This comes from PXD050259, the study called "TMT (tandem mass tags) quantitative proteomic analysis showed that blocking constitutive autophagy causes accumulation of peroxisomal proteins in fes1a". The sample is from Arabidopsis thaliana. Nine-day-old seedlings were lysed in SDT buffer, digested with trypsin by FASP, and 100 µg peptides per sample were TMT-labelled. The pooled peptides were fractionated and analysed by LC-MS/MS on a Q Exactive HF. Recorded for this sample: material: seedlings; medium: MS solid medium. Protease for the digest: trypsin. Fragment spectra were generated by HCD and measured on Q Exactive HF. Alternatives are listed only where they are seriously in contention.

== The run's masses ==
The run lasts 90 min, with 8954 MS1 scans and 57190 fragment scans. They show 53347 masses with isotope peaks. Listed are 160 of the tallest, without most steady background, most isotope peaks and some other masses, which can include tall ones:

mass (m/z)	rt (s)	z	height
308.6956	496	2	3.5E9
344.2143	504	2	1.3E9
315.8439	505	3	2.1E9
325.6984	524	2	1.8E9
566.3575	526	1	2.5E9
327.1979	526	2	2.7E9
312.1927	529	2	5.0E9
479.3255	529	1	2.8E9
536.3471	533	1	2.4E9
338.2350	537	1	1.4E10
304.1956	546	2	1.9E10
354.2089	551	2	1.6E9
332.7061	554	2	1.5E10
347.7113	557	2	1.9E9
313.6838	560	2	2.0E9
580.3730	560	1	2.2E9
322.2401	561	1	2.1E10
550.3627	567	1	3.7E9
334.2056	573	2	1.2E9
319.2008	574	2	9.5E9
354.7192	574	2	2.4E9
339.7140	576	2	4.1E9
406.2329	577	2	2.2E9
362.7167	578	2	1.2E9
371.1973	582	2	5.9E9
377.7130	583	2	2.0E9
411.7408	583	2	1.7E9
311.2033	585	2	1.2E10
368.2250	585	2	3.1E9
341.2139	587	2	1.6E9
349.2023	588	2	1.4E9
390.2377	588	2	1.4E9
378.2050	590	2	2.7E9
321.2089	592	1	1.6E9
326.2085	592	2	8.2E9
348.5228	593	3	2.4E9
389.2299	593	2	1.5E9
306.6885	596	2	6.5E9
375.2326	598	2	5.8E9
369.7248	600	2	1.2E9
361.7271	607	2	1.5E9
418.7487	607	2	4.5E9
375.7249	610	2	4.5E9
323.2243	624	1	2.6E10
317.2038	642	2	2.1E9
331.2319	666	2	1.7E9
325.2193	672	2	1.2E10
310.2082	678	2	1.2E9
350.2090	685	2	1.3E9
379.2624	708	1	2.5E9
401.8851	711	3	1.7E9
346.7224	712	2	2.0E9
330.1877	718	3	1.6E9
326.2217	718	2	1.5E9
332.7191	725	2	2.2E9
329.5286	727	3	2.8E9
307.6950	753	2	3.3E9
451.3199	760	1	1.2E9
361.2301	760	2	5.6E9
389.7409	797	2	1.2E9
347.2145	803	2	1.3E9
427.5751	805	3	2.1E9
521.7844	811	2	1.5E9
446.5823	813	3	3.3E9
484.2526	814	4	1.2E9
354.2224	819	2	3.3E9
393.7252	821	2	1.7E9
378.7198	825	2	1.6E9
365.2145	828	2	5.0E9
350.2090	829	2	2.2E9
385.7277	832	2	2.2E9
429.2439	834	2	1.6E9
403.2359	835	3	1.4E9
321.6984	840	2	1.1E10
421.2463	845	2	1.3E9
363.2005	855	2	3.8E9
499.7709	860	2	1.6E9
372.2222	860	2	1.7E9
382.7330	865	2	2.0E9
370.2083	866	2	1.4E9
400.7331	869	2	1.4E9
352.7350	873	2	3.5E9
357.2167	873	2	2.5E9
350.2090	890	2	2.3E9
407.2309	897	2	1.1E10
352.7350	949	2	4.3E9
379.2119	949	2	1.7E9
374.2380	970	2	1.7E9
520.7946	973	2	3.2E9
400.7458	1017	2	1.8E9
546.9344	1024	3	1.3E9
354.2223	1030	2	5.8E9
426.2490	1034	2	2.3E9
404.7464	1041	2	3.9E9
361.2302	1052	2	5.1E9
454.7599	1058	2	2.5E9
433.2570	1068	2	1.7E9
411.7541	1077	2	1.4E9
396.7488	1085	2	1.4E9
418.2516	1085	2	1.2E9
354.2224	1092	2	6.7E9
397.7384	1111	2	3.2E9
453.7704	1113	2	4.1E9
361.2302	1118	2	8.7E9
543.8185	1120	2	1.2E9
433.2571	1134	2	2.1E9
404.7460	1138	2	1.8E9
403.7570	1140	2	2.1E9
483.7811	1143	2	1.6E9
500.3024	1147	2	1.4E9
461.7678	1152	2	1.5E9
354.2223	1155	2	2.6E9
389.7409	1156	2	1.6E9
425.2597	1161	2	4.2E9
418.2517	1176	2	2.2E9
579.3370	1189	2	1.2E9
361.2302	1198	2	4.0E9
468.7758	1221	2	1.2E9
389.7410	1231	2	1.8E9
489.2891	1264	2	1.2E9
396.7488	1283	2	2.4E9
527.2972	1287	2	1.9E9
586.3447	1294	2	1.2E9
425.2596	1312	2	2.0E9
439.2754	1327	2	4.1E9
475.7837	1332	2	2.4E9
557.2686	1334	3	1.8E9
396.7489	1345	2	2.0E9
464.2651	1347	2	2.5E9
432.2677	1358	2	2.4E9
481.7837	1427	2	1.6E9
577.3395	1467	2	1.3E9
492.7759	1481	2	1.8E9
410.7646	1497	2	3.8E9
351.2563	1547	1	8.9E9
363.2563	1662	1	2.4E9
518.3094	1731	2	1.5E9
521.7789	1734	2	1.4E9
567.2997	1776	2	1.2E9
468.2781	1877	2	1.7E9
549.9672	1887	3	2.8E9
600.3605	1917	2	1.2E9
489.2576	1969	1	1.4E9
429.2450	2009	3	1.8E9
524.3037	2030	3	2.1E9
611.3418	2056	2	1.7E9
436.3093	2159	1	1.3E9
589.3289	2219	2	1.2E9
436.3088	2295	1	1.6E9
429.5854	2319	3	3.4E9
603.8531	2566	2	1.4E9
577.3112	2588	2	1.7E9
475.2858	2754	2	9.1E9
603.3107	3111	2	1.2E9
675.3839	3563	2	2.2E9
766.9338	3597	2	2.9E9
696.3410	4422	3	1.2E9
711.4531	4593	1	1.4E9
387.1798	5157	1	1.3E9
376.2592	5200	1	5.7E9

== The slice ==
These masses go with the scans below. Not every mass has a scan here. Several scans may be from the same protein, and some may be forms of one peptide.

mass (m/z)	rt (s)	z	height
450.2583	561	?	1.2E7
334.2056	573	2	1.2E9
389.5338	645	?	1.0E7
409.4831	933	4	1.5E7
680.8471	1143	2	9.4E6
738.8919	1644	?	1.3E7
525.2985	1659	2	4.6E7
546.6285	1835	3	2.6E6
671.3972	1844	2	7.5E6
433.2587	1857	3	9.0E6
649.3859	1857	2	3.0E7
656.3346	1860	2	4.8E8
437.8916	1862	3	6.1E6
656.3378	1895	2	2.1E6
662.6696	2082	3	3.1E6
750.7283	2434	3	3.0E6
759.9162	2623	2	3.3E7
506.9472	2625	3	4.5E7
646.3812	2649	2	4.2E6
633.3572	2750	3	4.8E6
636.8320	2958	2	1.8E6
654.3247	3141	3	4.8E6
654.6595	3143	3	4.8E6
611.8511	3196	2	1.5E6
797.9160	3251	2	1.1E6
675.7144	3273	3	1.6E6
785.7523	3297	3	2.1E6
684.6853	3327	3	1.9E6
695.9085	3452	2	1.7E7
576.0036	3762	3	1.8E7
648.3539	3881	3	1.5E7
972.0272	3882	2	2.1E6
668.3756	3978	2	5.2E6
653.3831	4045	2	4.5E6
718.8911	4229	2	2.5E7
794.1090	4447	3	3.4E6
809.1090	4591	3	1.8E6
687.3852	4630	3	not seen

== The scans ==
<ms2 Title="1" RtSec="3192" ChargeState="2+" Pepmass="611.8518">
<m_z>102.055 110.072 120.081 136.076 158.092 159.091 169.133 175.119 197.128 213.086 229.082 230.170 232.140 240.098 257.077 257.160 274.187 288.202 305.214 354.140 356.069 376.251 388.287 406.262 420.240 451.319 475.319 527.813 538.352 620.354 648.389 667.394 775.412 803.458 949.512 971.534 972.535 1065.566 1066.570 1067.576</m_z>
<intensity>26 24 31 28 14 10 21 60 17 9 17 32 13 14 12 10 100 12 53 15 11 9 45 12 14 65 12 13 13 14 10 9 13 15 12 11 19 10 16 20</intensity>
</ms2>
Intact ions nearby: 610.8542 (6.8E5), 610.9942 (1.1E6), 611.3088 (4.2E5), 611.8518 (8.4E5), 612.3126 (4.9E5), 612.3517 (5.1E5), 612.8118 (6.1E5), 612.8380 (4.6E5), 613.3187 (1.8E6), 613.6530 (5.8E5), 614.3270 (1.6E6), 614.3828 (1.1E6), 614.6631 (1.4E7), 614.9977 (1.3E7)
Peak annotations:
175.119  y(1)
274.187  y(2)
803.458  y(7)
420.240  b(1)
620.354  b(3)
949.512  b(6)
158.092  y(1)-NH3
257.160  y(2)-NH3
305.214  cleaved tag
Best match: (tmtpro)-DISITDVR - 95%
Protein: Cyclic pyranopterin monophosphate synthase, mitochondrial (CNX3, Q39056)

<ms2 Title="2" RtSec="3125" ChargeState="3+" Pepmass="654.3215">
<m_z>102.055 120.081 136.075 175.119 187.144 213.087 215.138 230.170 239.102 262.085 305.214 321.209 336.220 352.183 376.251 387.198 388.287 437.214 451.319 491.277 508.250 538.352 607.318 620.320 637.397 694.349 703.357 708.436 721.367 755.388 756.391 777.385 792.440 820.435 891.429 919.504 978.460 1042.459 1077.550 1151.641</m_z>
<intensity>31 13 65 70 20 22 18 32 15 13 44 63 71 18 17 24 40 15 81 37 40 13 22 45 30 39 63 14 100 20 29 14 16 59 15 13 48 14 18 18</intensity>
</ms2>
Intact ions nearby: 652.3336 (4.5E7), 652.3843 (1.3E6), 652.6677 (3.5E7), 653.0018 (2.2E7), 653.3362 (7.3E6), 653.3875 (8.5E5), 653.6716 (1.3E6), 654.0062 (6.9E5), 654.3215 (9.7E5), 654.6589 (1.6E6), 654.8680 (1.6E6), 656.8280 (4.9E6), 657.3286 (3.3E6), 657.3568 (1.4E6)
Peak annotations:
175.119  y(1)
437.214  y(3)
508.250  y(4)
607.318  y(5)
694.349  y(6)
1042.459  y(9)
376.251  b(1)
491.277  b(2)
620.320  b(3)
721.367  b(4)
820.435  b(5)
919.504  b(6)
777.385  y(7)-CH4SO
891.429  y(8)-CH4SO
978.460  y(9)-CH4SO
703.357  b(4)-H2O
792.440  a(5)
262.085  int(NM(ox))
102.055  imm. E
120.081  imm. F
305.214  cleaved tag
Best match: (tmtpro)-ADETVVSNM(ox)SVAFDR - 90%
Protein: Glycerol-3-phosphate acyltransferase, chloroplastic (ATS1, Q43307)

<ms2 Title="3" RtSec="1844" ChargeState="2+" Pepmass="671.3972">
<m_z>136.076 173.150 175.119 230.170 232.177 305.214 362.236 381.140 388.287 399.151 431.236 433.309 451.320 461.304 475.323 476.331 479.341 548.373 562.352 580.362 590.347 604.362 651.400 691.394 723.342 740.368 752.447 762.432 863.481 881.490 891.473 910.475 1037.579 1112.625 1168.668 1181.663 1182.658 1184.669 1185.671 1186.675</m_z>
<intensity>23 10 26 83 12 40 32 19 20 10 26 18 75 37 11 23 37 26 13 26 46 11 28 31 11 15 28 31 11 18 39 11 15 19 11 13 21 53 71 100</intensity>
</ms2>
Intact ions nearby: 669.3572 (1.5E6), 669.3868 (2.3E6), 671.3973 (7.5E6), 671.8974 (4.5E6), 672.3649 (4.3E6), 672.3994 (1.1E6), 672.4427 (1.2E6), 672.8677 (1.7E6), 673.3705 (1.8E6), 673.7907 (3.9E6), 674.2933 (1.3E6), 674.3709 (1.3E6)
Peak annotations:
451.320  y(1)
580.362  y(2)
651.400  y(3)
752.447  y(4)
881.490  y(5)
362.236  b(1)
461.304  b(2)
590.347  b(3)
691.394  b(4)
762.432  b(5)
891.473  b(6)
863.481  y(5)-H2O
433.309  a(2)
562.352  a(3)
305.214  cleaved tag
Best match: (tmtpro)-GVETAEK(tmtpro) - 95%
Protein: YCF37 (AXX17_At2g19300, A0A178VUP0)
Likely co-fragmented peptide: (tmtpro)-EGIPPDQQR (2+), giving y(1) 175.119, y(3) 431.236, b(3) 604.362, y(6) 740.368, y(8) 910.475

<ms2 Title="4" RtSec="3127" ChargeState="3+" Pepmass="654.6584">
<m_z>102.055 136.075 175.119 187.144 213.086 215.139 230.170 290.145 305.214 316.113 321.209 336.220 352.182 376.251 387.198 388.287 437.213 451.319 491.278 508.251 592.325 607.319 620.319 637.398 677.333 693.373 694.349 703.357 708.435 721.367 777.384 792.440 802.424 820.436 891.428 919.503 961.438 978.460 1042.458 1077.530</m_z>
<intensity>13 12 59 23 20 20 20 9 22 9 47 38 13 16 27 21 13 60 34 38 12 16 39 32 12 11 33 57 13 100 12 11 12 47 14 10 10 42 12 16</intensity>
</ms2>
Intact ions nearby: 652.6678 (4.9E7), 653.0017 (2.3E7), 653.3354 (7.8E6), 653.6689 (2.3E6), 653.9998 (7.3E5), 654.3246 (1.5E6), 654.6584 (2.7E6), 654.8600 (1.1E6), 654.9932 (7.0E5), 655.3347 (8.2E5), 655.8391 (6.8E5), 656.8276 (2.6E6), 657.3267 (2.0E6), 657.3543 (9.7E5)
Peak annotations:
175.119  y(1)
290.145  y(2)
437.213  y(3)
508.251  y(4)
607.319  y(5)
694.349  y(6)
1042.458  y(9)
376.251  b(1)
491.278  b(2)
620.319  b(3)
721.367  b(4)
820.436  b(5)
919.503  b(6)
777.384  y(7)-CH4SO
891.428  y(8)-CH4SO
978.460  y(9)-CH4SO
1077.530  y(10)-CH4SO
703.357  b(4)-H2O
802.424  b(5)-H2O
592.325  a(3)
693.373  a(4)
792.440  a(5)
102.055  imm. E
305.214  cleaved tag
Best match: (tmtpro)-ADETVVSNM(ox)SVAFDR selected as M+1 - 99%
Protein: Glycerol-3-phosphate acyltransferase, chloroplastic (ATS1, Q43307)

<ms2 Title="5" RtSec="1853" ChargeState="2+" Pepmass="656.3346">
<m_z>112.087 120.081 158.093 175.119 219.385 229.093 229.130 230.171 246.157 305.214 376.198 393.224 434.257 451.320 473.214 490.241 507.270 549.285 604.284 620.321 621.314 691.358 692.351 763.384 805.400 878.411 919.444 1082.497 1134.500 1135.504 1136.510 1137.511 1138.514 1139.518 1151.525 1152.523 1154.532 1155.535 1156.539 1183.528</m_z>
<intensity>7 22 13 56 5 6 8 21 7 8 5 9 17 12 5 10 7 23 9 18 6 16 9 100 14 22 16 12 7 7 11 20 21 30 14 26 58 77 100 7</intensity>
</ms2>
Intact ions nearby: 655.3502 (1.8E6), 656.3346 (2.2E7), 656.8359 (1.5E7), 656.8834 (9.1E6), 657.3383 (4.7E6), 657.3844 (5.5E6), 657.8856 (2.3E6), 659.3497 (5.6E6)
Peak annotations:
175.119  y(1)
246.157  y(2)
393.224  y(3)
507.270  y(4)
621.314  y(5)
692.351  y(6)
763.384  y(7)
878.411  y(8)
434.257  b(1)
549.285  b(2)
620.321  b(3)
691.358  b(4)
805.400  b(5)
919.444  b(6)
158.093  y(1)-NH3
229.130  y(2)-NH3
376.198  y(3)-NH3
490.241  y(4)-NH3
604.284  y(5)-NH3
229.093  int(NN)
112.087  imm. R-NH3
120.081  imm. F
305.214  cleaved tag
Best match: (tmtpro)-EDAANNFAR - 99%
Protein: Tubulin alpha-2 chain (TUBA2, B9DGT7) (or a close relative)

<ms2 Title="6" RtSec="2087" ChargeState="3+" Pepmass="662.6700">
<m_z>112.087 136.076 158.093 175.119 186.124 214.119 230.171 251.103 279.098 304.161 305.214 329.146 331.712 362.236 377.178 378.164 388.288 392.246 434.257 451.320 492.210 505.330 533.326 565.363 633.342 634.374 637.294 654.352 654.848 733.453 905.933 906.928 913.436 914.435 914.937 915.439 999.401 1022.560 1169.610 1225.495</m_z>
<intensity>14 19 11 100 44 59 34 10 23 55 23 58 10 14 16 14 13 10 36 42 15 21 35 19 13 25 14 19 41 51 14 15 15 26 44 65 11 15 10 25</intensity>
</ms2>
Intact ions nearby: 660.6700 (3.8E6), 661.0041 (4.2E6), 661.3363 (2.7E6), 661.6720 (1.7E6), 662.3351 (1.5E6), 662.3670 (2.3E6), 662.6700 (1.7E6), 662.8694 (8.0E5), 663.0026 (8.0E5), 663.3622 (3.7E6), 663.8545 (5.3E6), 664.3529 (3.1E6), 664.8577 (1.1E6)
Peak annotations:
175.119  y(1)
377.178  y(3)
999.401  y(8)
1225.495  y(10)
392.246  b(1)
505.330  b(2)
158.093  y(1)-NH3
112.087  imm. R-NH3
136.076  imm. Y
305.214  cleaved tag
Best match: (tmtpro)-SIVRPESYNEESDR selected as M+1 - 85%
Protein: HXXXD-type acyl-transferase family protein (At5g67150, A0A5S9YI09)

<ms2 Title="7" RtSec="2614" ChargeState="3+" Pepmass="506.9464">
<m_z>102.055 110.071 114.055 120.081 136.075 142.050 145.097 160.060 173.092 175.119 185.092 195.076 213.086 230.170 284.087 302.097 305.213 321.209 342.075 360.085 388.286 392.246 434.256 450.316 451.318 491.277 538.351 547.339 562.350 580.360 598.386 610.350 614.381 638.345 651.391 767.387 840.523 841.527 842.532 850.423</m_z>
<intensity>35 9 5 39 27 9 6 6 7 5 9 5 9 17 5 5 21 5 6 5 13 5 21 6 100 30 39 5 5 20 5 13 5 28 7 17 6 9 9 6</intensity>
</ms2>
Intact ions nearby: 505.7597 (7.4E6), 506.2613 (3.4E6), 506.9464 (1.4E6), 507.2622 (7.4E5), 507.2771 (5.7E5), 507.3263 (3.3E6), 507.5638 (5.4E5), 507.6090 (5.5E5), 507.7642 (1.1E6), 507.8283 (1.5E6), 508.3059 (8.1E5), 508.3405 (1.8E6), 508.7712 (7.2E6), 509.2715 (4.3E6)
Peak annotations:
451.318  y(1)
580.360  y(2)
651.391  y(3)
434.256  b(1)
491.277  b(2)
638.345  b(3)
767.387  b(4)
562.350  y(2)-H2O
850.423  b(5)-H2O
610.350  a(3)
145.097  int(TA-CO)
173.092  int(TA)
102.055  imm. E
120.081  imm. F
305.213  cleaved tag
Best match: (tmtpro)-EGFETAEK(tmtpro) - 99%
Protein: YCF37 (AXX17_At2g19300, A0A178VUP0)

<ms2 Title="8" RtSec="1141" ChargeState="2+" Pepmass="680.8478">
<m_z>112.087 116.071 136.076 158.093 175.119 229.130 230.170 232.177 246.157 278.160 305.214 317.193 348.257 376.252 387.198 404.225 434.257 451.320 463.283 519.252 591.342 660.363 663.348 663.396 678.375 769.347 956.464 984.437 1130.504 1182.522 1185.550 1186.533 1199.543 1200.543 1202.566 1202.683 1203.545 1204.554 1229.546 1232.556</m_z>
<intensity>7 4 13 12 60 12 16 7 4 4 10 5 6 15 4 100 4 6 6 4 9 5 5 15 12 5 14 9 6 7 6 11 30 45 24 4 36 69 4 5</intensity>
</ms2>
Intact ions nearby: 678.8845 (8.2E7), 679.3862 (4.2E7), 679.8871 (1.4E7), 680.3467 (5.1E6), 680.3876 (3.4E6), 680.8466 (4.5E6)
Peak annotations:
175.119  y(1)
246.157  y(2)
317.193  y(3)
404.225  y(4)
519.252  y(5)
769.347  y(7)
984.437  y(9)
376.252  b(1)
463.283  b(2)
591.342  b(3)
678.375  b(4)
956.464  b(6)
158.093  y(1)-NH3
229.130  y(2)-NH3
387.198  y(4)-NH3
660.363  b(4)-H2O
348.257  a(1)
112.087  imm. R-NH3
136.076  imm. Y
305.214  cleaved tag
Best match: (tmtpro)-ASQSYDSAAR selected as M+1 - 99%
Protein: Late embryogenesis abundant protein (LEA) family protein (At3g17520, F4J573)

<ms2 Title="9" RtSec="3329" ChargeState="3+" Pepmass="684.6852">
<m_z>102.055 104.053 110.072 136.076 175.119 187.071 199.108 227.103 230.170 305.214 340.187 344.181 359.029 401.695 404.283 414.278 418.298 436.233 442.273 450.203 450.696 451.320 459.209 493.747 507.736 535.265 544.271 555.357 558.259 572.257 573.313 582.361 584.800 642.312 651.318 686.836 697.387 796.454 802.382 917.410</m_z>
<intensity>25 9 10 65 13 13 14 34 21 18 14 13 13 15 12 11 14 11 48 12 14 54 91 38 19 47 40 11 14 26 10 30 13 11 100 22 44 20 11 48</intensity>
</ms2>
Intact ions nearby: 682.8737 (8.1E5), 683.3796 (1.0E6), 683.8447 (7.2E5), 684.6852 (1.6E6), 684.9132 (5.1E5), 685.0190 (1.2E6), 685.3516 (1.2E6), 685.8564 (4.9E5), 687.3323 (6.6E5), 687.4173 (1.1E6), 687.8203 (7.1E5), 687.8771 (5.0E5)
Peak annotations:
451.320  y(1)
582.361  y(2)
697.387  y(3)
796.454  y(4)
442.273  b(1)
573.313  b(2)
344.181  b(3)²⁺
802.382  b(4)
401.695  b(4)²⁺
917.410  b(5)
459.209  b(5)²⁺
507.736  b(6)²⁺
572.257  b(7)²⁺
450.203  b(5)-H2O²⁺
450.696  b(5)-NH3²⁺
414.278  a(1)
199.108  int(PE-CO)
227.103  int(PE)
340.187  int(PEL)
102.055  imm. E
104.053  imm. M
110.072  imm. H
305.214  cleaved tag
Best match: (tmtpro)-HMNDDPELVDMK(tmtpro) - 99%
Protein: Glycerol-3-phosphate acyltransferase, chloroplastic (ATS1, Q43307)

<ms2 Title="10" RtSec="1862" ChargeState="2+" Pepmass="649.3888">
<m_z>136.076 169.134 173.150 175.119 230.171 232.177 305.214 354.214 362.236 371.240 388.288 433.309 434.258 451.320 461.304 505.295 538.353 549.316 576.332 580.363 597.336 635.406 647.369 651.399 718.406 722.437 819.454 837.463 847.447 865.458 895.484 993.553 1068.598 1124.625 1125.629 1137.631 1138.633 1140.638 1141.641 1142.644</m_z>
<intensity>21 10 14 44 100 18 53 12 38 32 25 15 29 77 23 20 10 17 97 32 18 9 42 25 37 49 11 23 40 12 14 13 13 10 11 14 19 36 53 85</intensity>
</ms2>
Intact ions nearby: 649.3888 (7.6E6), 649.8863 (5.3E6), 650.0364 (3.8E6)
Peak annotations:
451.320  y(1)
580.363  y(2)
651.399  y(3)
722.437  y(4)
837.463  y(5)
362.236  b(1)
461.304  b(2)
576.332  b(3)
647.369  b(4)
718.406  b(5)
847.447  b(6)
819.454  y(5)-H2O
433.309  a(2)
305.214  cleaved tag
Best match: (tmtpro)-GVDAAEK(tmtpro) - 90%
Protein: YCF37 (AXX17_At2g19300, A0A178VUP0)

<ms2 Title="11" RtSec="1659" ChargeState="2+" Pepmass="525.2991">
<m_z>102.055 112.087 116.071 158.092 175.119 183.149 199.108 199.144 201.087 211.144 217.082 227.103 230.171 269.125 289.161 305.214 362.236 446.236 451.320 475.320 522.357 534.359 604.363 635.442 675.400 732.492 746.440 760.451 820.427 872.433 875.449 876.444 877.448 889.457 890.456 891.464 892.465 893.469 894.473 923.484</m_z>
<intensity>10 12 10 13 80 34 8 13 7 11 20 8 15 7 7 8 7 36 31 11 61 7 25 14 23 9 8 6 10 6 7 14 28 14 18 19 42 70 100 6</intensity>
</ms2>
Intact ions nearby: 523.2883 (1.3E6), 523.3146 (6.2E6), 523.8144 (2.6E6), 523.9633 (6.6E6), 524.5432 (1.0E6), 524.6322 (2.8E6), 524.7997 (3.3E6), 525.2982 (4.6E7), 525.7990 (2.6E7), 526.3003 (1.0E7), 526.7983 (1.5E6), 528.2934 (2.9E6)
Peak annotations:
175.119  y(1)
446.236  y(4)
362.236  b(1)
475.320  b(2)
604.363  b(3)
675.400  b(4)
746.440  b(5)
158.092  y(1)-NH3
102.055  imm. E
112.087  imm. R-NH3
305.214  cleaved tag
Best match: (tmtpro)-GLEAAER - 99%
Protein: YCF37 (AXX17_At2g19300, A0A178VUP0)

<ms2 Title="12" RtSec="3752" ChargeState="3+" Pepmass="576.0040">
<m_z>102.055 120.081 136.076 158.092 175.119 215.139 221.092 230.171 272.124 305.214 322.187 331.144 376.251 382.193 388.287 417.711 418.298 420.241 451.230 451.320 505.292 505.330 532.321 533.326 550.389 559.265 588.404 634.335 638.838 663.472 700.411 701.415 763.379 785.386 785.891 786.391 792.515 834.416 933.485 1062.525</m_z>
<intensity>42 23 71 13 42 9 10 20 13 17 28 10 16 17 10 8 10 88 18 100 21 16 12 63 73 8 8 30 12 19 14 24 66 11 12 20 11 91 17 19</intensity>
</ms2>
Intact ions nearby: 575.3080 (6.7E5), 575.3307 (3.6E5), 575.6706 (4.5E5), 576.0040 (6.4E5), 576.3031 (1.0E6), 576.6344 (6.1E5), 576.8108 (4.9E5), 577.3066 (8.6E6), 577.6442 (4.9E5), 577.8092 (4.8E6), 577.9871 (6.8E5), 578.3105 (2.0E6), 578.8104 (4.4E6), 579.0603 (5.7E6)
Peak annotations:
451.320  y(1)
550.389  y(2)
663.472  y(3)
792.515  y(4)
376.251  b(1)
505.292  b(2)
634.335  b(3)
763.379  b(4)
834.416  b(5)
933.485  b(6)
1062.525  b(7)
102.055  imm. E
305.214  cleaved tag
Best match: (tmtpro)-AEEEAVEIVK(tmtpro) selected as M+1 - 99%
Protein: YCF37 (AXX17_At2g19300, A0A178VUP0)

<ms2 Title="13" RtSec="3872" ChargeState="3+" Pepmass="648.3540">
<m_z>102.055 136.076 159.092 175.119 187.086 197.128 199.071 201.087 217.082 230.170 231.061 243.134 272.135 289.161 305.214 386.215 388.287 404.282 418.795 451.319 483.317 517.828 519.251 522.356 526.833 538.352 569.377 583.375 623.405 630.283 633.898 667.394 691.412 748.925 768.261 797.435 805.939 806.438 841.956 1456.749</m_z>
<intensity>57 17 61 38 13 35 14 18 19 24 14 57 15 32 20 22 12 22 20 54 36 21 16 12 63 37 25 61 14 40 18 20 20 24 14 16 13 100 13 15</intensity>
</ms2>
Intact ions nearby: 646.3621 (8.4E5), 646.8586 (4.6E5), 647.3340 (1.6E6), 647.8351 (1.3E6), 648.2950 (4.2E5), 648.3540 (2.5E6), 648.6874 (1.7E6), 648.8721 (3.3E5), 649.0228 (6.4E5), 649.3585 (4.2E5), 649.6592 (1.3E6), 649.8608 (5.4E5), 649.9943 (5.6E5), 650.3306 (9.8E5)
Peak annotations:
404.282  b(1)
418.795  b(2)²⁺
483.317  b(3)²⁺
526.833  b(4)²⁺
583.375  b(5)²⁺
633.898  b(6)²⁺
691.412  b(7)²⁺
748.925  b(8)²⁺
806.438  b(9)²⁺
841.956  b(10)²⁺
243.134  y(2)-H2O
517.828  b(4)-H2O²⁺
797.435  b(9)-H2O²⁺
199.071  int(ES-H2O)
201.087  int(AE)
217.082  int(ES)
231.061  int(DD)
102.055  imm. E
305.214  cleaved tag
Best match: (tmtpro)-VK(tmtpro)ESLTDDDAEL - 99%
Protein: Late embryogenesis abundant protein (LEA) family protein (At3g17520, F4J573)

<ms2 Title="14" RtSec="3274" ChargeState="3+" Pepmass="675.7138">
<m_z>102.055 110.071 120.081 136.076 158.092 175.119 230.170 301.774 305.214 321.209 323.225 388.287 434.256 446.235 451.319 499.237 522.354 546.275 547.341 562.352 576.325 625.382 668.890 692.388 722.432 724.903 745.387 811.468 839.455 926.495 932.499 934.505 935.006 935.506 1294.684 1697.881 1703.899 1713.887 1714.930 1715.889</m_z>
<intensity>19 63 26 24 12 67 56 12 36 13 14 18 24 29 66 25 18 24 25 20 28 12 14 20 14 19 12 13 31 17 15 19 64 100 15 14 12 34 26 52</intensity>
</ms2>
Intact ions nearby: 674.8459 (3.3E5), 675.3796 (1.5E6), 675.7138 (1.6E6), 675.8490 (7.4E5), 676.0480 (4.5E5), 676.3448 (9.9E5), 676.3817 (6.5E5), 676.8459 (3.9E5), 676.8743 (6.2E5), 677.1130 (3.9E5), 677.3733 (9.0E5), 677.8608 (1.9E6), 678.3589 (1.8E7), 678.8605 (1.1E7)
Peak annotations:
175.119  y(1)
446.235  y(4)
745.387  y(7)
724.903  y(11)²⁺
576.325  b(3)
668.890  b(8)²⁺
158.092  y(1)-NH3
102.055  imm. E
305.214  cleaved tag
Best match: (tmtpro)-GVDAAEK(tmtpro)GLEAAER selected as M+1 - 80%
Protein: YCF37 (AXX17_At2g19300, A0A178VUP0), if the peptide is right

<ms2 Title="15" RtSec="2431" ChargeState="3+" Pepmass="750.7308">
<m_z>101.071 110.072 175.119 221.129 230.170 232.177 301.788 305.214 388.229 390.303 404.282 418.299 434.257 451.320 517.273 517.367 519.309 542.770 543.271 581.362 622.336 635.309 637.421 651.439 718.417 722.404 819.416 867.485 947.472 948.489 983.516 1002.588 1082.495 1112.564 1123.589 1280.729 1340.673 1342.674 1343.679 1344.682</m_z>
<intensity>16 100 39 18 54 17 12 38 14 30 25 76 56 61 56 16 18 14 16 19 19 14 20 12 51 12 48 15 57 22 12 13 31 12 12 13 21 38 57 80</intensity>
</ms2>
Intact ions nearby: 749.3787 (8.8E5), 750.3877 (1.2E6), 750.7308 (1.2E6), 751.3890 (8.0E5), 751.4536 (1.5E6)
Peak annotations:
451.320  y(1)
637.421  y(3)
404.282  b(1)
519.309  b(2)
819.416  b(5)
947.472  b(6)
542.770  b(7)²⁺
635.309  b(9)²⁺
101.071  imm. Q
110.072  imm. H
305.214  cleaved tag
543.271  b(7)²⁺ M+1
Best match: (tmtpro)-VDNADQHANLDDSVK(tmtpro) selected as M+1 - 99%
Protein: Peptidyl-prolyl cis-trans isomerase CYP63 (CYP63, Q9LY75)

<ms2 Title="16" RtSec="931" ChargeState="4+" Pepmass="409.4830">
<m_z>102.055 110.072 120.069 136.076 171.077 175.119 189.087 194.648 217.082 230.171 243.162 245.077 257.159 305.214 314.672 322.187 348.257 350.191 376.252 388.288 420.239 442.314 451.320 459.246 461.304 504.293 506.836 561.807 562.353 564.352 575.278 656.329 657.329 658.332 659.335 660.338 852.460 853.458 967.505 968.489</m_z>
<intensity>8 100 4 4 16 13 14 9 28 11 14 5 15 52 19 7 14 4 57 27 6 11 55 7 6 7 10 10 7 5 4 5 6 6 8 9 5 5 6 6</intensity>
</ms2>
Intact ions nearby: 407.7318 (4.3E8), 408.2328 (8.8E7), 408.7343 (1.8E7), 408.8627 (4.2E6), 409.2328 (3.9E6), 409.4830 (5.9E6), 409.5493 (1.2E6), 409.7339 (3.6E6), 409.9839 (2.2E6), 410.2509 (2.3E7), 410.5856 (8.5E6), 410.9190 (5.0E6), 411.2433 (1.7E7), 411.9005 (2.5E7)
Peak annotations:
451.320  y(1)
504.293  y(6)²⁺
561.807  y(7)²⁺
376.252  b(1)
257.159  b(2)²⁺
314.672  b(3)²⁺
350.191  b(4)²⁺
562.353  y(2)-H2O
348.257  a(1)
102.055  imm. E
110.072  imm. H
305.214  cleaved tag
Best match: (tmtpro)-AHDAAEREK(tmtpro) - 99%
Protein: Peptidyl-prolyl cis-trans isomerase CYP63 (CYP63, Q9LY75)

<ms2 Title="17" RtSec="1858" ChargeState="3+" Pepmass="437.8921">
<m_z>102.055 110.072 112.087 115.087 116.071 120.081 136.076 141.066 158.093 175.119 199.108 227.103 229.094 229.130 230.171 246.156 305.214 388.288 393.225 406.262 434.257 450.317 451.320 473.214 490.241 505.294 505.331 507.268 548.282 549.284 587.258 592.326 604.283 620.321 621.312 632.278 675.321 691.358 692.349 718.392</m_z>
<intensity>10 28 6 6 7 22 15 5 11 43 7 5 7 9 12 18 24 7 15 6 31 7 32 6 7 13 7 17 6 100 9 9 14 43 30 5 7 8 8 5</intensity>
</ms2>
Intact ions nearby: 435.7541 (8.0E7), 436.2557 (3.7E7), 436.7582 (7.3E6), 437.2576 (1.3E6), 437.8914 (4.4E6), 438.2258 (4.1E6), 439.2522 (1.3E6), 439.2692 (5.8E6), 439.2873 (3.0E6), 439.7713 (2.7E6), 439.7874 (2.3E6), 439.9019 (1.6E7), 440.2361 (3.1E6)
Same neutral mass as scan 5, in a different charge state and at about the same time. Recurring here: scan 5's b(3), b(4), y(1), y(2), y(3), y(4), y(5) and y(6).
Peak annotations:
175.119  y(1)
246.156  y(2)
393.225  y(3)
507.268  y(4)
621.312  y(5)
692.349  y(6)
434.257  b(1)
549.284  b(2)
620.321  b(3)
691.358  b(4)
158.093  y(1)-NH3
229.130  y(2)-NH3
490.241  y(4)-NH3
604.283  y(5)-NH3
675.321  y(6)-NH3
406.262  a(1)
592.326  a(3)
229.094  int(NN)
102.055  imm. E
112.087  imm. R-NH3
120.081  imm. F
305.214  cleaved tag
Best match: (tmtpro)-EDAANNFAR - 99%
Protein: Tubulin alpha-2 chain (TUBA2, B9DGT7) (or a close relative)

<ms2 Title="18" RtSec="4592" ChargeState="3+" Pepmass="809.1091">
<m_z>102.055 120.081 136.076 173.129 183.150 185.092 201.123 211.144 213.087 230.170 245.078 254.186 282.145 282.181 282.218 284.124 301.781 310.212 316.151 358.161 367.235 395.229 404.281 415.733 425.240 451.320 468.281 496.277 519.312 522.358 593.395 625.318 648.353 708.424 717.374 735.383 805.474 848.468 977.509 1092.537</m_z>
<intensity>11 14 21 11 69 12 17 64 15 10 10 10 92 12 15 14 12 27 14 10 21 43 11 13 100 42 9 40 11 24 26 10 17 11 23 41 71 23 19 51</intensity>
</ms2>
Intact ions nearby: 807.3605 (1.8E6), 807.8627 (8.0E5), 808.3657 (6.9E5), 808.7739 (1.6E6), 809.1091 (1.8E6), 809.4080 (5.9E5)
Peak annotations:
451.320  y(1)
522.358  y(2)
593.395  y(3)
708.424  y(4)
805.474  y(5)
404.281  b(1)
519.312  b(2)
648.353  b(3)
735.383  b(4)
848.468  b(5)
977.509  b(6)
1092.537  b(7)
717.374  b(4)-H2O
284.124  int(PDA)
316.151  int(DLS)
358.161  int(LED)
425.240  int(LDVP)
102.055  imm. E
Best match: (tmtpro)-VDESLEDLSLDVPDAAK(tmtpro) selected as M+1 - 99%
Protein: MA3 DOMAIN-CONTAINING TRANSLATION REGULATORY FACTOR 2 (MRF2, O80548)

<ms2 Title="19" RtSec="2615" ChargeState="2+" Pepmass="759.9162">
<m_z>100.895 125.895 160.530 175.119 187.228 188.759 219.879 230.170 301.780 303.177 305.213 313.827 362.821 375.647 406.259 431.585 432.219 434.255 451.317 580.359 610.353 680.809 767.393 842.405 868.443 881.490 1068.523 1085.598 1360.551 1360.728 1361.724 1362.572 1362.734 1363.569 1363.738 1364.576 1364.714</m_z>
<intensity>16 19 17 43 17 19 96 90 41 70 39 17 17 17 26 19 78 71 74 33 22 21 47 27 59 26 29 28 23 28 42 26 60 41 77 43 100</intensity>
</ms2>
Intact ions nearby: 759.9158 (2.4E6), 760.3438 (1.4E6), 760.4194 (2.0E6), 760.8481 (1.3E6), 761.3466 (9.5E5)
The same neutral mass as scan 7, in a different charge state and at about the same time. The peaks in common include that scan's b(1), b(4), y(1) and y(2).
Peak annotations:
451.317  y(1)
580.359  y(2)
881.490  y(5)
1085.598  y(7)
434.255  b(1)
767.393  b(4)
868.443  b(5)
1068.523  b(7)
406.259  a(1)
610.353  a(3)
305.213  cleaved tag
Best match: (tmtpro)-EGFETAEK(tmtpro) - 99%
Protein: YCF37 (AXX17_At2g19300, A0A178VUP0)

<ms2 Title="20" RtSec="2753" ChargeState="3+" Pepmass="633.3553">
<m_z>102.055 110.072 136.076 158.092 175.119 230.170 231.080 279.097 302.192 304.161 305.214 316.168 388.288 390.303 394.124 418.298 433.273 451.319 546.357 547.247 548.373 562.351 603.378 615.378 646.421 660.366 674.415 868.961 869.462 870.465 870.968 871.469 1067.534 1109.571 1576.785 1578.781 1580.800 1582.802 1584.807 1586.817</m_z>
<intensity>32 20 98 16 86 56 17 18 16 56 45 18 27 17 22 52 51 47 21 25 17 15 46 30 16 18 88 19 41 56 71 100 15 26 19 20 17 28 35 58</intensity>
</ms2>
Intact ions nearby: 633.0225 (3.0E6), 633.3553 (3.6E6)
Peak annotations:
175.119  y(1)
304.161  y(2)
547.247  y(4)
418.298  b(1)
158.092  y(1)-NH3
390.303  a(1)
102.055  imm. E
305.214  cleaved tag
Best match: (tmtpro)-IIEEK(tmtpro)ENEER selected as M+1 - 80%
Protein: MA3 DOMAIN-CONTAINING TRANSLATION REGULATORY FACTOR 2 (MRF2, O80548), if the peptide is right

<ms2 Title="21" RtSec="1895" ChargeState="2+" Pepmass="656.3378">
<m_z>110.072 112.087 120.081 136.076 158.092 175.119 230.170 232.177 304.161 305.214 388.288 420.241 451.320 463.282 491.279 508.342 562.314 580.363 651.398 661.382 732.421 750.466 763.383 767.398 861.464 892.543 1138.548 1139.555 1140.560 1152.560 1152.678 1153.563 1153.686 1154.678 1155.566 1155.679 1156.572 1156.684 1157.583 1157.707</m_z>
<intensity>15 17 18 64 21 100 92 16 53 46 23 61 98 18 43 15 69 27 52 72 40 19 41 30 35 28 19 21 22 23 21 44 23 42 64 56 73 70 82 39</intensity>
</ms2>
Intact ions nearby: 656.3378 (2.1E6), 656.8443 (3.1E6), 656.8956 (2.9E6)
Peak annotations:
175.119  y(1)
763.383  y(7)
158.092  y(1)-NH3
112.087  imm. R-NH3
120.081  imm. F
305.214  cleaved tag
Best match: (tmtpro)-EDAANNFAR - 75%
Protein: Tubulin alpha-2 chain (TUBA2, B9DGT7) (or a close relative), if the peptide is right

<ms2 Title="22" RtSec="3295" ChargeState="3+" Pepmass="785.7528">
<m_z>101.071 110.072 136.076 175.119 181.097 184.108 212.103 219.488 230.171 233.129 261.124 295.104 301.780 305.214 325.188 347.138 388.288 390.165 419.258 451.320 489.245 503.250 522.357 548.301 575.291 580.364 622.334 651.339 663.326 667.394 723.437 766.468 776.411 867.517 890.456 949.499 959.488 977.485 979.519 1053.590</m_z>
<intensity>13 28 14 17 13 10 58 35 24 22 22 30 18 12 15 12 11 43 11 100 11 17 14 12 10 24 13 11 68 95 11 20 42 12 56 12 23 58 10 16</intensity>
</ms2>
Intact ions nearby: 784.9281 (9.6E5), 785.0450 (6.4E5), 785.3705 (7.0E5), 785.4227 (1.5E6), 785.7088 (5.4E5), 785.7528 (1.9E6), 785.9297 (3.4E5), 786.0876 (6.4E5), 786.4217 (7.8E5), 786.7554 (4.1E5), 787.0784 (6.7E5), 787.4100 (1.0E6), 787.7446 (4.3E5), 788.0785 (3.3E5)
Peak annotations:
451.320  y(1)
580.364  y(2)
667.394  y(3)
766.468  y(4)
867.517  y(5)
419.258  b(1)
548.301  b(2)
663.326  b(3)
776.411  b(4)
890.456  b(5)
977.485  b(6)
979.519  y(6)-NH3
184.108  int(PN-CO)
212.103  int(PN)
325.188  int(PNL)
305.214  cleaved tag
Best match: (tmtpro)-NEDINSPNLGETVSEK(tmtpro) selected as M+1 - 99%
Protein: Late embryogenesis abundant protein (LEA) family protein (At3g17520, F4J573)

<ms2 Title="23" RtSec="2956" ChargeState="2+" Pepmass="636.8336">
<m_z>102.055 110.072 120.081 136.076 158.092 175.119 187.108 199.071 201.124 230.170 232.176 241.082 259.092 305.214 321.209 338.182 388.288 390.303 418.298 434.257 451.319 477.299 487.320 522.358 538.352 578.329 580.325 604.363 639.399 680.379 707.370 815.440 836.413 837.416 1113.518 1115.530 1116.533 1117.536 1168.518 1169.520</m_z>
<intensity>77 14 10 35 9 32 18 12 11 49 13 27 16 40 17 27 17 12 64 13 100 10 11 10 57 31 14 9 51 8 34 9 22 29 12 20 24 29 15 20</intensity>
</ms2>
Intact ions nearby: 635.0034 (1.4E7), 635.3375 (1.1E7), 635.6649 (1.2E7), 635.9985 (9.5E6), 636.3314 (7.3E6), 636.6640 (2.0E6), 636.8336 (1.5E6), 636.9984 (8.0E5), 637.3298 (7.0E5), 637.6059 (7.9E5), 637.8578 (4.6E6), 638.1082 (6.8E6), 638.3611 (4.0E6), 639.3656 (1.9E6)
Peak annotations:
175.119  y(1)
338.182  y(2)
434.257  b(1)
707.370  b(3)
836.413  b(4)
158.092  y(1)-NH3
102.055  imm. E
136.076  imm. Y
305.214  cleaved tag
Best match: (tmtpro)-EC(cam)LEVYR - 50%; (tmtpro)-ELGMAEYR - 25%
Different peptides fit this precursor.

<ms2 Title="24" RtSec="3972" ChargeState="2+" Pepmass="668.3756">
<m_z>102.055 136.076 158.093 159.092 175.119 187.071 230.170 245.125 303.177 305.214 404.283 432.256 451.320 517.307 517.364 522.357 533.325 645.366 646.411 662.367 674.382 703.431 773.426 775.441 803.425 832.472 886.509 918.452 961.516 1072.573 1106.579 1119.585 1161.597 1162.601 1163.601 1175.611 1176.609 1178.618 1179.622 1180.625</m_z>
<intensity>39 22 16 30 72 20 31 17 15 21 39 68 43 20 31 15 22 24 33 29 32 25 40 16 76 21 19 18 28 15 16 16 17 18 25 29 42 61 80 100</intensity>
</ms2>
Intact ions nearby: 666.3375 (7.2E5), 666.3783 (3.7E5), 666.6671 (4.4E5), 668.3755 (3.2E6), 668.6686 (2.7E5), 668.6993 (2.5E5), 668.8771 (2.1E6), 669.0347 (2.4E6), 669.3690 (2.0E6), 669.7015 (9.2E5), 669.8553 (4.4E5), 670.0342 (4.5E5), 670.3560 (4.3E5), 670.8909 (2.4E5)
Peak annotations:
175.119  y(1)
432.256  y(4)
674.382  y(6)
803.425  y(7)
918.452  y(8)
533.325  b(2)
662.367  b(3)
961.516  b(6)
158.093  y(1)-NH3
245.125  y(2)-NH3
102.055  imm. E
305.214  cleaved tag
Best match: (tmtpro)-LDELEGISR - 99%
Protein: Putative gamma-glutamylcyclotransferase At3g02910 (At3g02910, Q9M8T3)
Likely co-fragmented peptide: (tmtpro)-VLEGETGEIQQTIQR (3+), giving y(2) 303.177, y(4) 517.307, b(2) 517.364, y(5) 645.366, b(3) 646.411, b(4) 703.431, y(6) 773.426, b(5) 832.472, y(7) 886.509, y(9) 1072.573, b(8) 1119.585

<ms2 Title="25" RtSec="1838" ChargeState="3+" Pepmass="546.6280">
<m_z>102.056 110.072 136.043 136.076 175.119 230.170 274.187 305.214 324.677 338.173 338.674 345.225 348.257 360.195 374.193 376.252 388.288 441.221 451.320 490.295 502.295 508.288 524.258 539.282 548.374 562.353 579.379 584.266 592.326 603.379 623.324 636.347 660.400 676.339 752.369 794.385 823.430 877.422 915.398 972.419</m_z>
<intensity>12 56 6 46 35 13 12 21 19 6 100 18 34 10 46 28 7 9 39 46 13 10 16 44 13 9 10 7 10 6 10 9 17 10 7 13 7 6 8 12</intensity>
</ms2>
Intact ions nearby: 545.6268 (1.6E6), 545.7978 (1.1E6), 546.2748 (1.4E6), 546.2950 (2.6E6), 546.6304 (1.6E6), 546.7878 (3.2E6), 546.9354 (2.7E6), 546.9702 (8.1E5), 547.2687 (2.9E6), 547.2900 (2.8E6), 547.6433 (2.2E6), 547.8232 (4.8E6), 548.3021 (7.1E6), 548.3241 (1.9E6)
Peak annotations:
451.320  y(1)
579.379  y(2)
376.252  b(1)
592.326  b(3)
794.385  b(5)
562.353  y(2)-NH3
877.422  b(6)-H2O
348.257  a(1)
102.056  imm. E
136.076  imm. Y
305.214  cleaved tag
Best match: (tmtpro)-ASESDTYQK(tmtpro) selected as M+1 - 99%
Protein: Flavin-containing monooxygenase FMO GS-OX1 (FMOGS-OX1, Q9SS04)

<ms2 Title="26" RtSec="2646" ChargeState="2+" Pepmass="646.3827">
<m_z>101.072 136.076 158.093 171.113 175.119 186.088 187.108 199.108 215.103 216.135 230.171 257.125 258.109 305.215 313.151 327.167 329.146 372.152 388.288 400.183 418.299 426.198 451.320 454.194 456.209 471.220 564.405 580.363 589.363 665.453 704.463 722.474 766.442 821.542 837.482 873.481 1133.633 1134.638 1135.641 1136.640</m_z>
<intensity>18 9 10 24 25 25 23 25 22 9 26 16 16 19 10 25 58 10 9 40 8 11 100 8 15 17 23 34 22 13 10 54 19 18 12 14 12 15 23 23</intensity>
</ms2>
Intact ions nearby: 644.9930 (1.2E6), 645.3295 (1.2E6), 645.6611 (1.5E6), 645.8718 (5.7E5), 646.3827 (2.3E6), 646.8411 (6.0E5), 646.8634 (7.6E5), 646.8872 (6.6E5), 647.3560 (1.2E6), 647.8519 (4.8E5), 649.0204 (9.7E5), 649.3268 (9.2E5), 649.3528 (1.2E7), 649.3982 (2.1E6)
Peak annotations:
451.320  y(1)
564.405  y(2)
665.453  y(3)
722.474  y(4)
821.542  y(5)
215.103  b(2)
329.146  b(3)
400.183  b(4)
471.220  b(5)
704.463  y(4)-H2O
454.194  b(5)-NH3
187.108  a(2)
158.093  int(NA-CO)
171.113  int(AV)
186.088  int(NA)
257.125  int(NAA)
305.215  cleaved tag
Best match: DVNAAVGTIK(tmtpro) - 99%
Protein: Tubulin alpha-2 chain (TUBA2, B9DGT7) (or a close relative)

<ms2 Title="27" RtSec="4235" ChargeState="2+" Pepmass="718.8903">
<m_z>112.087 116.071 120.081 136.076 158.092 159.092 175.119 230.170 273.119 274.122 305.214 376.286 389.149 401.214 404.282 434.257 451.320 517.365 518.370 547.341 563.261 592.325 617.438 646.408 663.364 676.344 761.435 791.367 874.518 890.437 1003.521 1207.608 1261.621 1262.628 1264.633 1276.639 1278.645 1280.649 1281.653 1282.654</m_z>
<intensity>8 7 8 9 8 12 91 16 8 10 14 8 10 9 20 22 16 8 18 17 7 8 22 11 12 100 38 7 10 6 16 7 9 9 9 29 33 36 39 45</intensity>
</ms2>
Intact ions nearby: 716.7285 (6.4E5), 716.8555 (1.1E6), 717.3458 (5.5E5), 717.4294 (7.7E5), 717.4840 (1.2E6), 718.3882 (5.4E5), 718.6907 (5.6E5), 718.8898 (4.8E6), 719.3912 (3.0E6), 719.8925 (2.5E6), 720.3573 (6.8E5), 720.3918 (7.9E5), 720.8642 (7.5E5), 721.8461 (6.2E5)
Peak annotations:
175.119  y(1)
563.261  y(4)
676.344  y(5)
791.367  y(6)
890.437  y(7)
1003.521  y(8)
434.257  b(1)
547.341  b(2)
646.408  b(3)
761.435  b(4)
874.518  b(5)
158.092  y(1)-NH3
273.119  y(2)-NH3
274.122  int(LC(cam))
389.149  int(DLC(cam))
112.087  imm. R-NH3
305.214  cleaved tag
Best match: (tmtpro)-EIVDLC(cam)LDR - 99%
Protein: Tubulin alpha-2 chain (TUBA2, B9DGT7) (or a close relative)

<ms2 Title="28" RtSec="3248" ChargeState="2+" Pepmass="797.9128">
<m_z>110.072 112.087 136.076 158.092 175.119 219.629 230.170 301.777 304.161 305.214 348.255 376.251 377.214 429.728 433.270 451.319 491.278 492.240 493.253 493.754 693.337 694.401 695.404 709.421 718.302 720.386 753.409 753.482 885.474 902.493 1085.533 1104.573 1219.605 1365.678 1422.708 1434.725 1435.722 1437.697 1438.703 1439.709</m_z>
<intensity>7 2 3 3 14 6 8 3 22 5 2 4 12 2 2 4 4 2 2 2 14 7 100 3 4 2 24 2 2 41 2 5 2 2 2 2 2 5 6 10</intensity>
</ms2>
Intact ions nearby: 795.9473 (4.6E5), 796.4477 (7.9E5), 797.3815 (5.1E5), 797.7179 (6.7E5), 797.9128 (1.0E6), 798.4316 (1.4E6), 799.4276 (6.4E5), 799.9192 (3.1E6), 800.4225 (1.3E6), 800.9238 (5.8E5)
Peak annotations:
175.119  y(1)
377.214  y(3)
492.240  y(4)
902.493  y(8)
376.251  b(1)
491.278  b(2)
693.337  b(4)
158.092  y(1)-NH3
348.255  a(1)
112.087  imm. R-NH3
305.214  cleaved tag
Best match: (tmtpro)-ADSDPLSLDTTR - 99%
Protein: Flavin-containing monooxygenase FMO GS-OX1 (FMOGS-OX1, Q9SS04)

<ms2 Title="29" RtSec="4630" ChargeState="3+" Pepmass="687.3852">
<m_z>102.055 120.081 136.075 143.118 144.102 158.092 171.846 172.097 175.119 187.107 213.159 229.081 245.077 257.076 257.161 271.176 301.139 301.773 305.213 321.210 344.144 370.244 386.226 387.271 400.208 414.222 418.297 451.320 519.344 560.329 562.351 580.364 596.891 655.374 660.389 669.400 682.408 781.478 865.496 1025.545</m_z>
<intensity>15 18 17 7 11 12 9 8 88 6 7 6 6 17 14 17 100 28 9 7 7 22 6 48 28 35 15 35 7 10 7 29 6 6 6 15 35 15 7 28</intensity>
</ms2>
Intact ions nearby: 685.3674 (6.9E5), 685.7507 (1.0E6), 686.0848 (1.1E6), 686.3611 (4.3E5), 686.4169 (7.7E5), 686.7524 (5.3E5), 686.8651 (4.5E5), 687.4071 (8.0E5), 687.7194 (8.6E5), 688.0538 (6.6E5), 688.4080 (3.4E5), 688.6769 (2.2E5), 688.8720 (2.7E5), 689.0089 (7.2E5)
Peak annotations:
451.320  y(1)
580.364  y(2)
865.496  y(5)
418.297  b(1)
519.344  b(2)
682.408  b(3)
781.478  b(4)
1025.545  b(6)
562.351  y(2)-H2O
344.144  int(VED)
102.055  imm. E
136.075  imm. Y
305.213  cleaved tag
Best match: (tmtpro)-ITYVEDVADGLEK(tmtpro) - 99%
Protein: NADPH-dependent oxidoreductase 2-alkenal reductase (AER, Q39172) (or a close relative)

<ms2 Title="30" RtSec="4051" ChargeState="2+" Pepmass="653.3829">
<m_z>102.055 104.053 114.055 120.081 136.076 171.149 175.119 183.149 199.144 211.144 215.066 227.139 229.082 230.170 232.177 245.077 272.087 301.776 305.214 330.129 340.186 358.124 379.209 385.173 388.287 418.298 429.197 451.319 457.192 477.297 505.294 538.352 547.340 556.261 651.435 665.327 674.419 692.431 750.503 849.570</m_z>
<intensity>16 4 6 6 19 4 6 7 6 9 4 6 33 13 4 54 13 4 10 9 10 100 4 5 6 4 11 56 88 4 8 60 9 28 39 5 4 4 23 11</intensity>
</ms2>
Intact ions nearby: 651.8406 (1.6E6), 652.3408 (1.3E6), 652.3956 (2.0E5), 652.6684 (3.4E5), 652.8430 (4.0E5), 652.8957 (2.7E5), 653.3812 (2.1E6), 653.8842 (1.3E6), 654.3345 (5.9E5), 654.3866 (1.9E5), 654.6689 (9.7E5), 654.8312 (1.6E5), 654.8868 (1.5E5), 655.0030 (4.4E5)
Peak annotations:
451.319  y(1)
538.352  y(2)
651.435  y(3)
750.503  y(4)
849.570  y(5)
114.055  b(1)
229.082  b(2)
358.124  b(3)
457.192  b(4)
556.261  b(5)
330.129  a(3)
429.197  a(4)
171.149  int(VV-CO)
199.144  int(VV)
245.077  int(DE)
102.055  imm. E
305.214  cleaved tag
Best match: (ac)-ADEVVVISK(tmtpro) - 99%
Protein: HXXXD-type acyl-transferase family protein (At5g67150, A0A5S9YI09)

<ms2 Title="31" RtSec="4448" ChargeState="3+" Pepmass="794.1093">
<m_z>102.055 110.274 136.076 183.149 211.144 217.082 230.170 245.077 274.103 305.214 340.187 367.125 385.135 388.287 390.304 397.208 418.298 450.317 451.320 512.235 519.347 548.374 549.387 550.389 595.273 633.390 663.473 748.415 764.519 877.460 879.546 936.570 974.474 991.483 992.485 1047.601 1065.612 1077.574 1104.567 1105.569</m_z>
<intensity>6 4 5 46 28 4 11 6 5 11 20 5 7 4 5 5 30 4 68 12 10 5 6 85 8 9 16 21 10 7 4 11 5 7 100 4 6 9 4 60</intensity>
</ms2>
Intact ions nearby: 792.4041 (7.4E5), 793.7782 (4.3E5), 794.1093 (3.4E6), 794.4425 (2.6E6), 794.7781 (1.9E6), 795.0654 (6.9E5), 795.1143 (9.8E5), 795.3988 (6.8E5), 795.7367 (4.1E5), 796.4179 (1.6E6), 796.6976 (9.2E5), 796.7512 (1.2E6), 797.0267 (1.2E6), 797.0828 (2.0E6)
Peak annotations:
451.320  y(1)
550.389  y(2)
663.473  y(3)
764.519  y(4)
879.546  y(5)
936.570  y(6)
1065.612  y(7)
418.298  b(1)
519.347  b(2)
633.390  b(3)
748.415  b(4)
877.460  b(5)
992.485  b(6)
1105.569  b(7)
1047.601  y(7)-H2O
974.474  b(6)-H2O
390.304  a(1)
1077.574  a(7)
183.149  int(LP-CO)
211.144  int(LP)
217.082  int(DT)
245.077  int(DE)
274.103  int(GDT)
340.187  int(PIE)
397.208  int(PIEG)
512.235  int(PIEGD)
102.055  imm. E
305.214  cleaved tag
Best match: (tmtpro)-ITNDEDLPIEGDTIVK(tmtpro) - 99%
Protein: Protein translocase subunit SECA2, chloroplastic (SECA2, D8WUA4)

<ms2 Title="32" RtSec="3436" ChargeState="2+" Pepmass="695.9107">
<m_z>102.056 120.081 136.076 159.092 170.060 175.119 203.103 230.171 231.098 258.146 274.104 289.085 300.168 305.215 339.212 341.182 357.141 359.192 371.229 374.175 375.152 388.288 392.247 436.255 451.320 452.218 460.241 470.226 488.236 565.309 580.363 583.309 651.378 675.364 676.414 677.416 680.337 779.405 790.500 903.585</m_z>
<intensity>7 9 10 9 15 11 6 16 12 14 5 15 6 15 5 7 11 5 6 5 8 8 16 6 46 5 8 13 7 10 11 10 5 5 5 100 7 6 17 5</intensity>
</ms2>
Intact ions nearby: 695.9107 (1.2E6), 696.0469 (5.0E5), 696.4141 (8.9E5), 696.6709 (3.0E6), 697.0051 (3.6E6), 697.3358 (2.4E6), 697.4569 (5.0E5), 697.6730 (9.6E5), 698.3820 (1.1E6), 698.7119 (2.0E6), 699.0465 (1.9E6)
Peak annotations:
451.320  y(1)
580.363  y(2)
677.416  y(3)
790.500  y(4)
903.585  y(5)
231.098  b(2)
375.152  b(4)
488.236  b(5)
357.141  b(4)-H2O
470.226  b(5)-H2O
583.309  b(6)-H2O
203.103  a(2)
460.241  a(5)
258.146  int(SGI)
274.104  int(ESG)
371.229  int(SGIL)
102.056  imm. E
305.215  cleaved tag
Best match: TESGILLPEK(tmtpro) - 99%
Protein: 10 kDa chaperonin, mitochondrial (CPN10, P34893)

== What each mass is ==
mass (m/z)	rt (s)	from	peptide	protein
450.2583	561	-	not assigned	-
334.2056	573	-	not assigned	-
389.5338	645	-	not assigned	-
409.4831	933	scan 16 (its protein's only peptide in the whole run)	(tmtpro)-AHDAAEREK(tmtpro)	CYP63 (rests on one peptide)
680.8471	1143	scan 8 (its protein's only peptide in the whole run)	(tmtpro)-ASQSYDSAAR selected as M+1	Late embryogenesis abundant protein (LEA) family protein (F4J573) (rests on one peptide)
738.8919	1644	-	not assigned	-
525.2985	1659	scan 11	(tmtpro)-GLEAAER	YCF37 (A0A178VUP0)
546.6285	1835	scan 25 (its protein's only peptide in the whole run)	(tmtpro)-ASESDTYQK(tmtpro) selected as M+1	FMOGS-OX1 (rests on one peptide)
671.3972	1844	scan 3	(tmtpro)-GVETAEK(tmtpro)	YCF37 (A0A178VUP0)
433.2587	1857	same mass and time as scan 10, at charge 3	(tmtpro)-GVDAAEK(tmtpro)	YCF37 (A0A178VUP0)
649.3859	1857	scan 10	(tmtpro)-GVDAAEK(tmtpro)	YCF37 (A0A178VUP0)
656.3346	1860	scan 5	(tmtpro)-EDAANNFAR	TUBA2 (or a close relative)
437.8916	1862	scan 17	(tmtpro)-EDAANNFAR	TUBA2 (or a close relative)
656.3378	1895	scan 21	(tmtpro)-EDAANNFAR (uncertain)	TUBA2 (or a close relative), if the peptide is right
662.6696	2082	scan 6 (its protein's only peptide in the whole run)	(tmtpro)-SIVRPESYNEESDR selected as M+1	HXXXD-type acyl-transferase family protein (A0A5S9YI09) (rests on one peptide)
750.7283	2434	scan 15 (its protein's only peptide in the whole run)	(tmtpro)-VDNADQHANLDDSVK(tmtpro) selected as M+1	CYP63 (rests on one peptide)
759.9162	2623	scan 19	(tmtpro)-EGFETAEK(tmtpro)	YCF37 (A0A178VUP0)
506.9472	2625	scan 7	(tmtpro)-EGFETAEK(tmtpro)	YCF37 (A0A178VUP0)
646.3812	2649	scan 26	DVNAAVGTIK(tmtpro)	TUBA2 (or a close relative)
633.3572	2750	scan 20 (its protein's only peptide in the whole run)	(tmtpro)-IIEEK(tmtpro)ENEER selected as M+1 (uncertain)	MRF2, if the peptide is right (rests on one peptide)
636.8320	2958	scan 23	(tmtpro)-EC(cam)LEVYR (only a guess)	-
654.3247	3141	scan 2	(tmtpro)-ADETVVSNM(ox)SVAFDR	ATS1
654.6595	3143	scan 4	(tmtpro)-ADETVVSNM(ox)SVAFDR selected as M+1	ATS1
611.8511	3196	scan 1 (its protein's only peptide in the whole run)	(tmtpro)-DISITDVR	CNX3 (rests on one peptide)
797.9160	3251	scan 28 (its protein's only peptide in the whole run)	(tmtpro)-ADSDPLSLDTTR	FMOGS-OX1 (rests on one peptide)
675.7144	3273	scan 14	(tmtpro)-GVDAAEK(tmtpro)GLEAAER selected as M+1 (uncertain)	YCF37 (A0A178VUP0), if the peptide is right
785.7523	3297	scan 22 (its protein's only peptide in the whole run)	(tmtpro)-NEDINSPNLGETVSEK(tmtpro) selected as M+1	Late embryogenesis abundant protein (LEA) family protein (F4J573) (rests on one peptide)
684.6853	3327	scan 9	(tmtpro)-HMNDDPELVDMK(tmtpro)	ATS1
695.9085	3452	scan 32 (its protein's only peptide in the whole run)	TESGILLPEK(tmtpro)	CPN10 (rests on one peptide)
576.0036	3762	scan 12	(tmtpro)-AEEEAVEIVK(tmtpro) selected as M+1	YCF37 (A0A178VUP0)
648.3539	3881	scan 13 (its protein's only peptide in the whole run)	(tmtpro)-VK(tmtpro)ESLTDDDAEL	Late embryogenesis abundant protein (LEA) family protein (F4J573) (rests on one peptide)
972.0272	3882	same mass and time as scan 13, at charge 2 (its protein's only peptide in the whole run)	(tmtpro)-VK(tmtpro)ESLTDDDAEL	Late embryogenesis abundant protein (LEA) family protein (F4J573) (rests on one peptide)
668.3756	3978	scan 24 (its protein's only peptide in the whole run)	(tmtpro)-LDELEGISR	At3g02910 (rests on one peptide)
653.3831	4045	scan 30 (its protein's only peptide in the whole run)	(ac)-ADEVVVISK(tmtpro)	HXXXD-type acyl-transferase family protein (A0A5S9YI09) (rests on one peptide)
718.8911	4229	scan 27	(tmtpro)-EIVDLC(cam)LDR	TUBA2 (or a close relative)
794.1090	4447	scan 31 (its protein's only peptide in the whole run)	(tmtpro)-ITNDEDLPIEGDTIVK(tmtpro)	SECA2 (rests on one peptide)
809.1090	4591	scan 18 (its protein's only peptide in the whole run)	(tmtpro)-VDESLEDLSLDVPDAAK(tmtpro) selected as M+1	MRF2 (rests on one peptide)
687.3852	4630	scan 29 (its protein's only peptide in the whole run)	(tmtpro)-ITYVEDVADGLEK(tmtpro)	AER (or a close relative) (rests on one peptide)

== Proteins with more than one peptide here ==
- Scans 2, 4 and 9: 2 peptides of Glycerol-3-phosphate acyltransferase, chloroplastic (ATS1, Q43307). These scans cover residues 147-161 and 284-295 of its 459 residues.
- Scans 3, 7, 10, 11, 12 and 19: 5 peptides of YCF37 (AXX17_At2g19300, A0A178VUP0). These scans cover residues 86-124 of its 167 residues. Scan 14 may belong here too.
- Scans 5, 17, 26 and 27: 3 peptides of Tubulin alpha-2 chain (TUBA2, B9DGT7). These scans cover residues 97-105, 113-121 and 327-336 of its 450 residues. Each could also come from a close relative. Scan 21 may belong here too.
- Scans 6 and 30: 2 peptides of HXXXD-type acyl-transferase family protein (At5g67150, A0A5S9YI09). These scans cover residues 2-24 of its 448 residues.
- Scans 8, 13 and 22: 3 peptides of Late embryogenesis abundant protein (LEA) family protein (At3g17520, F4J573). These scans cover residues 166-181, 262-271 and 287-298 of its 298 residues.
- Scans 15 and 16: 2 peptides of Peptidyl-prolyl cis-trans isomerase CYP63 (CYP63, Q9LY75). These scans cover residues 180-188 and 325-339 of its 570 residues.
- Scans 25 and 28: 2 peptides of Flavin-containing monooxygenase FMO GS-OX1 (FMOGS-OX1, Q9SS04). These scans cover residues 55-66 and 236-244 of its 459 residues.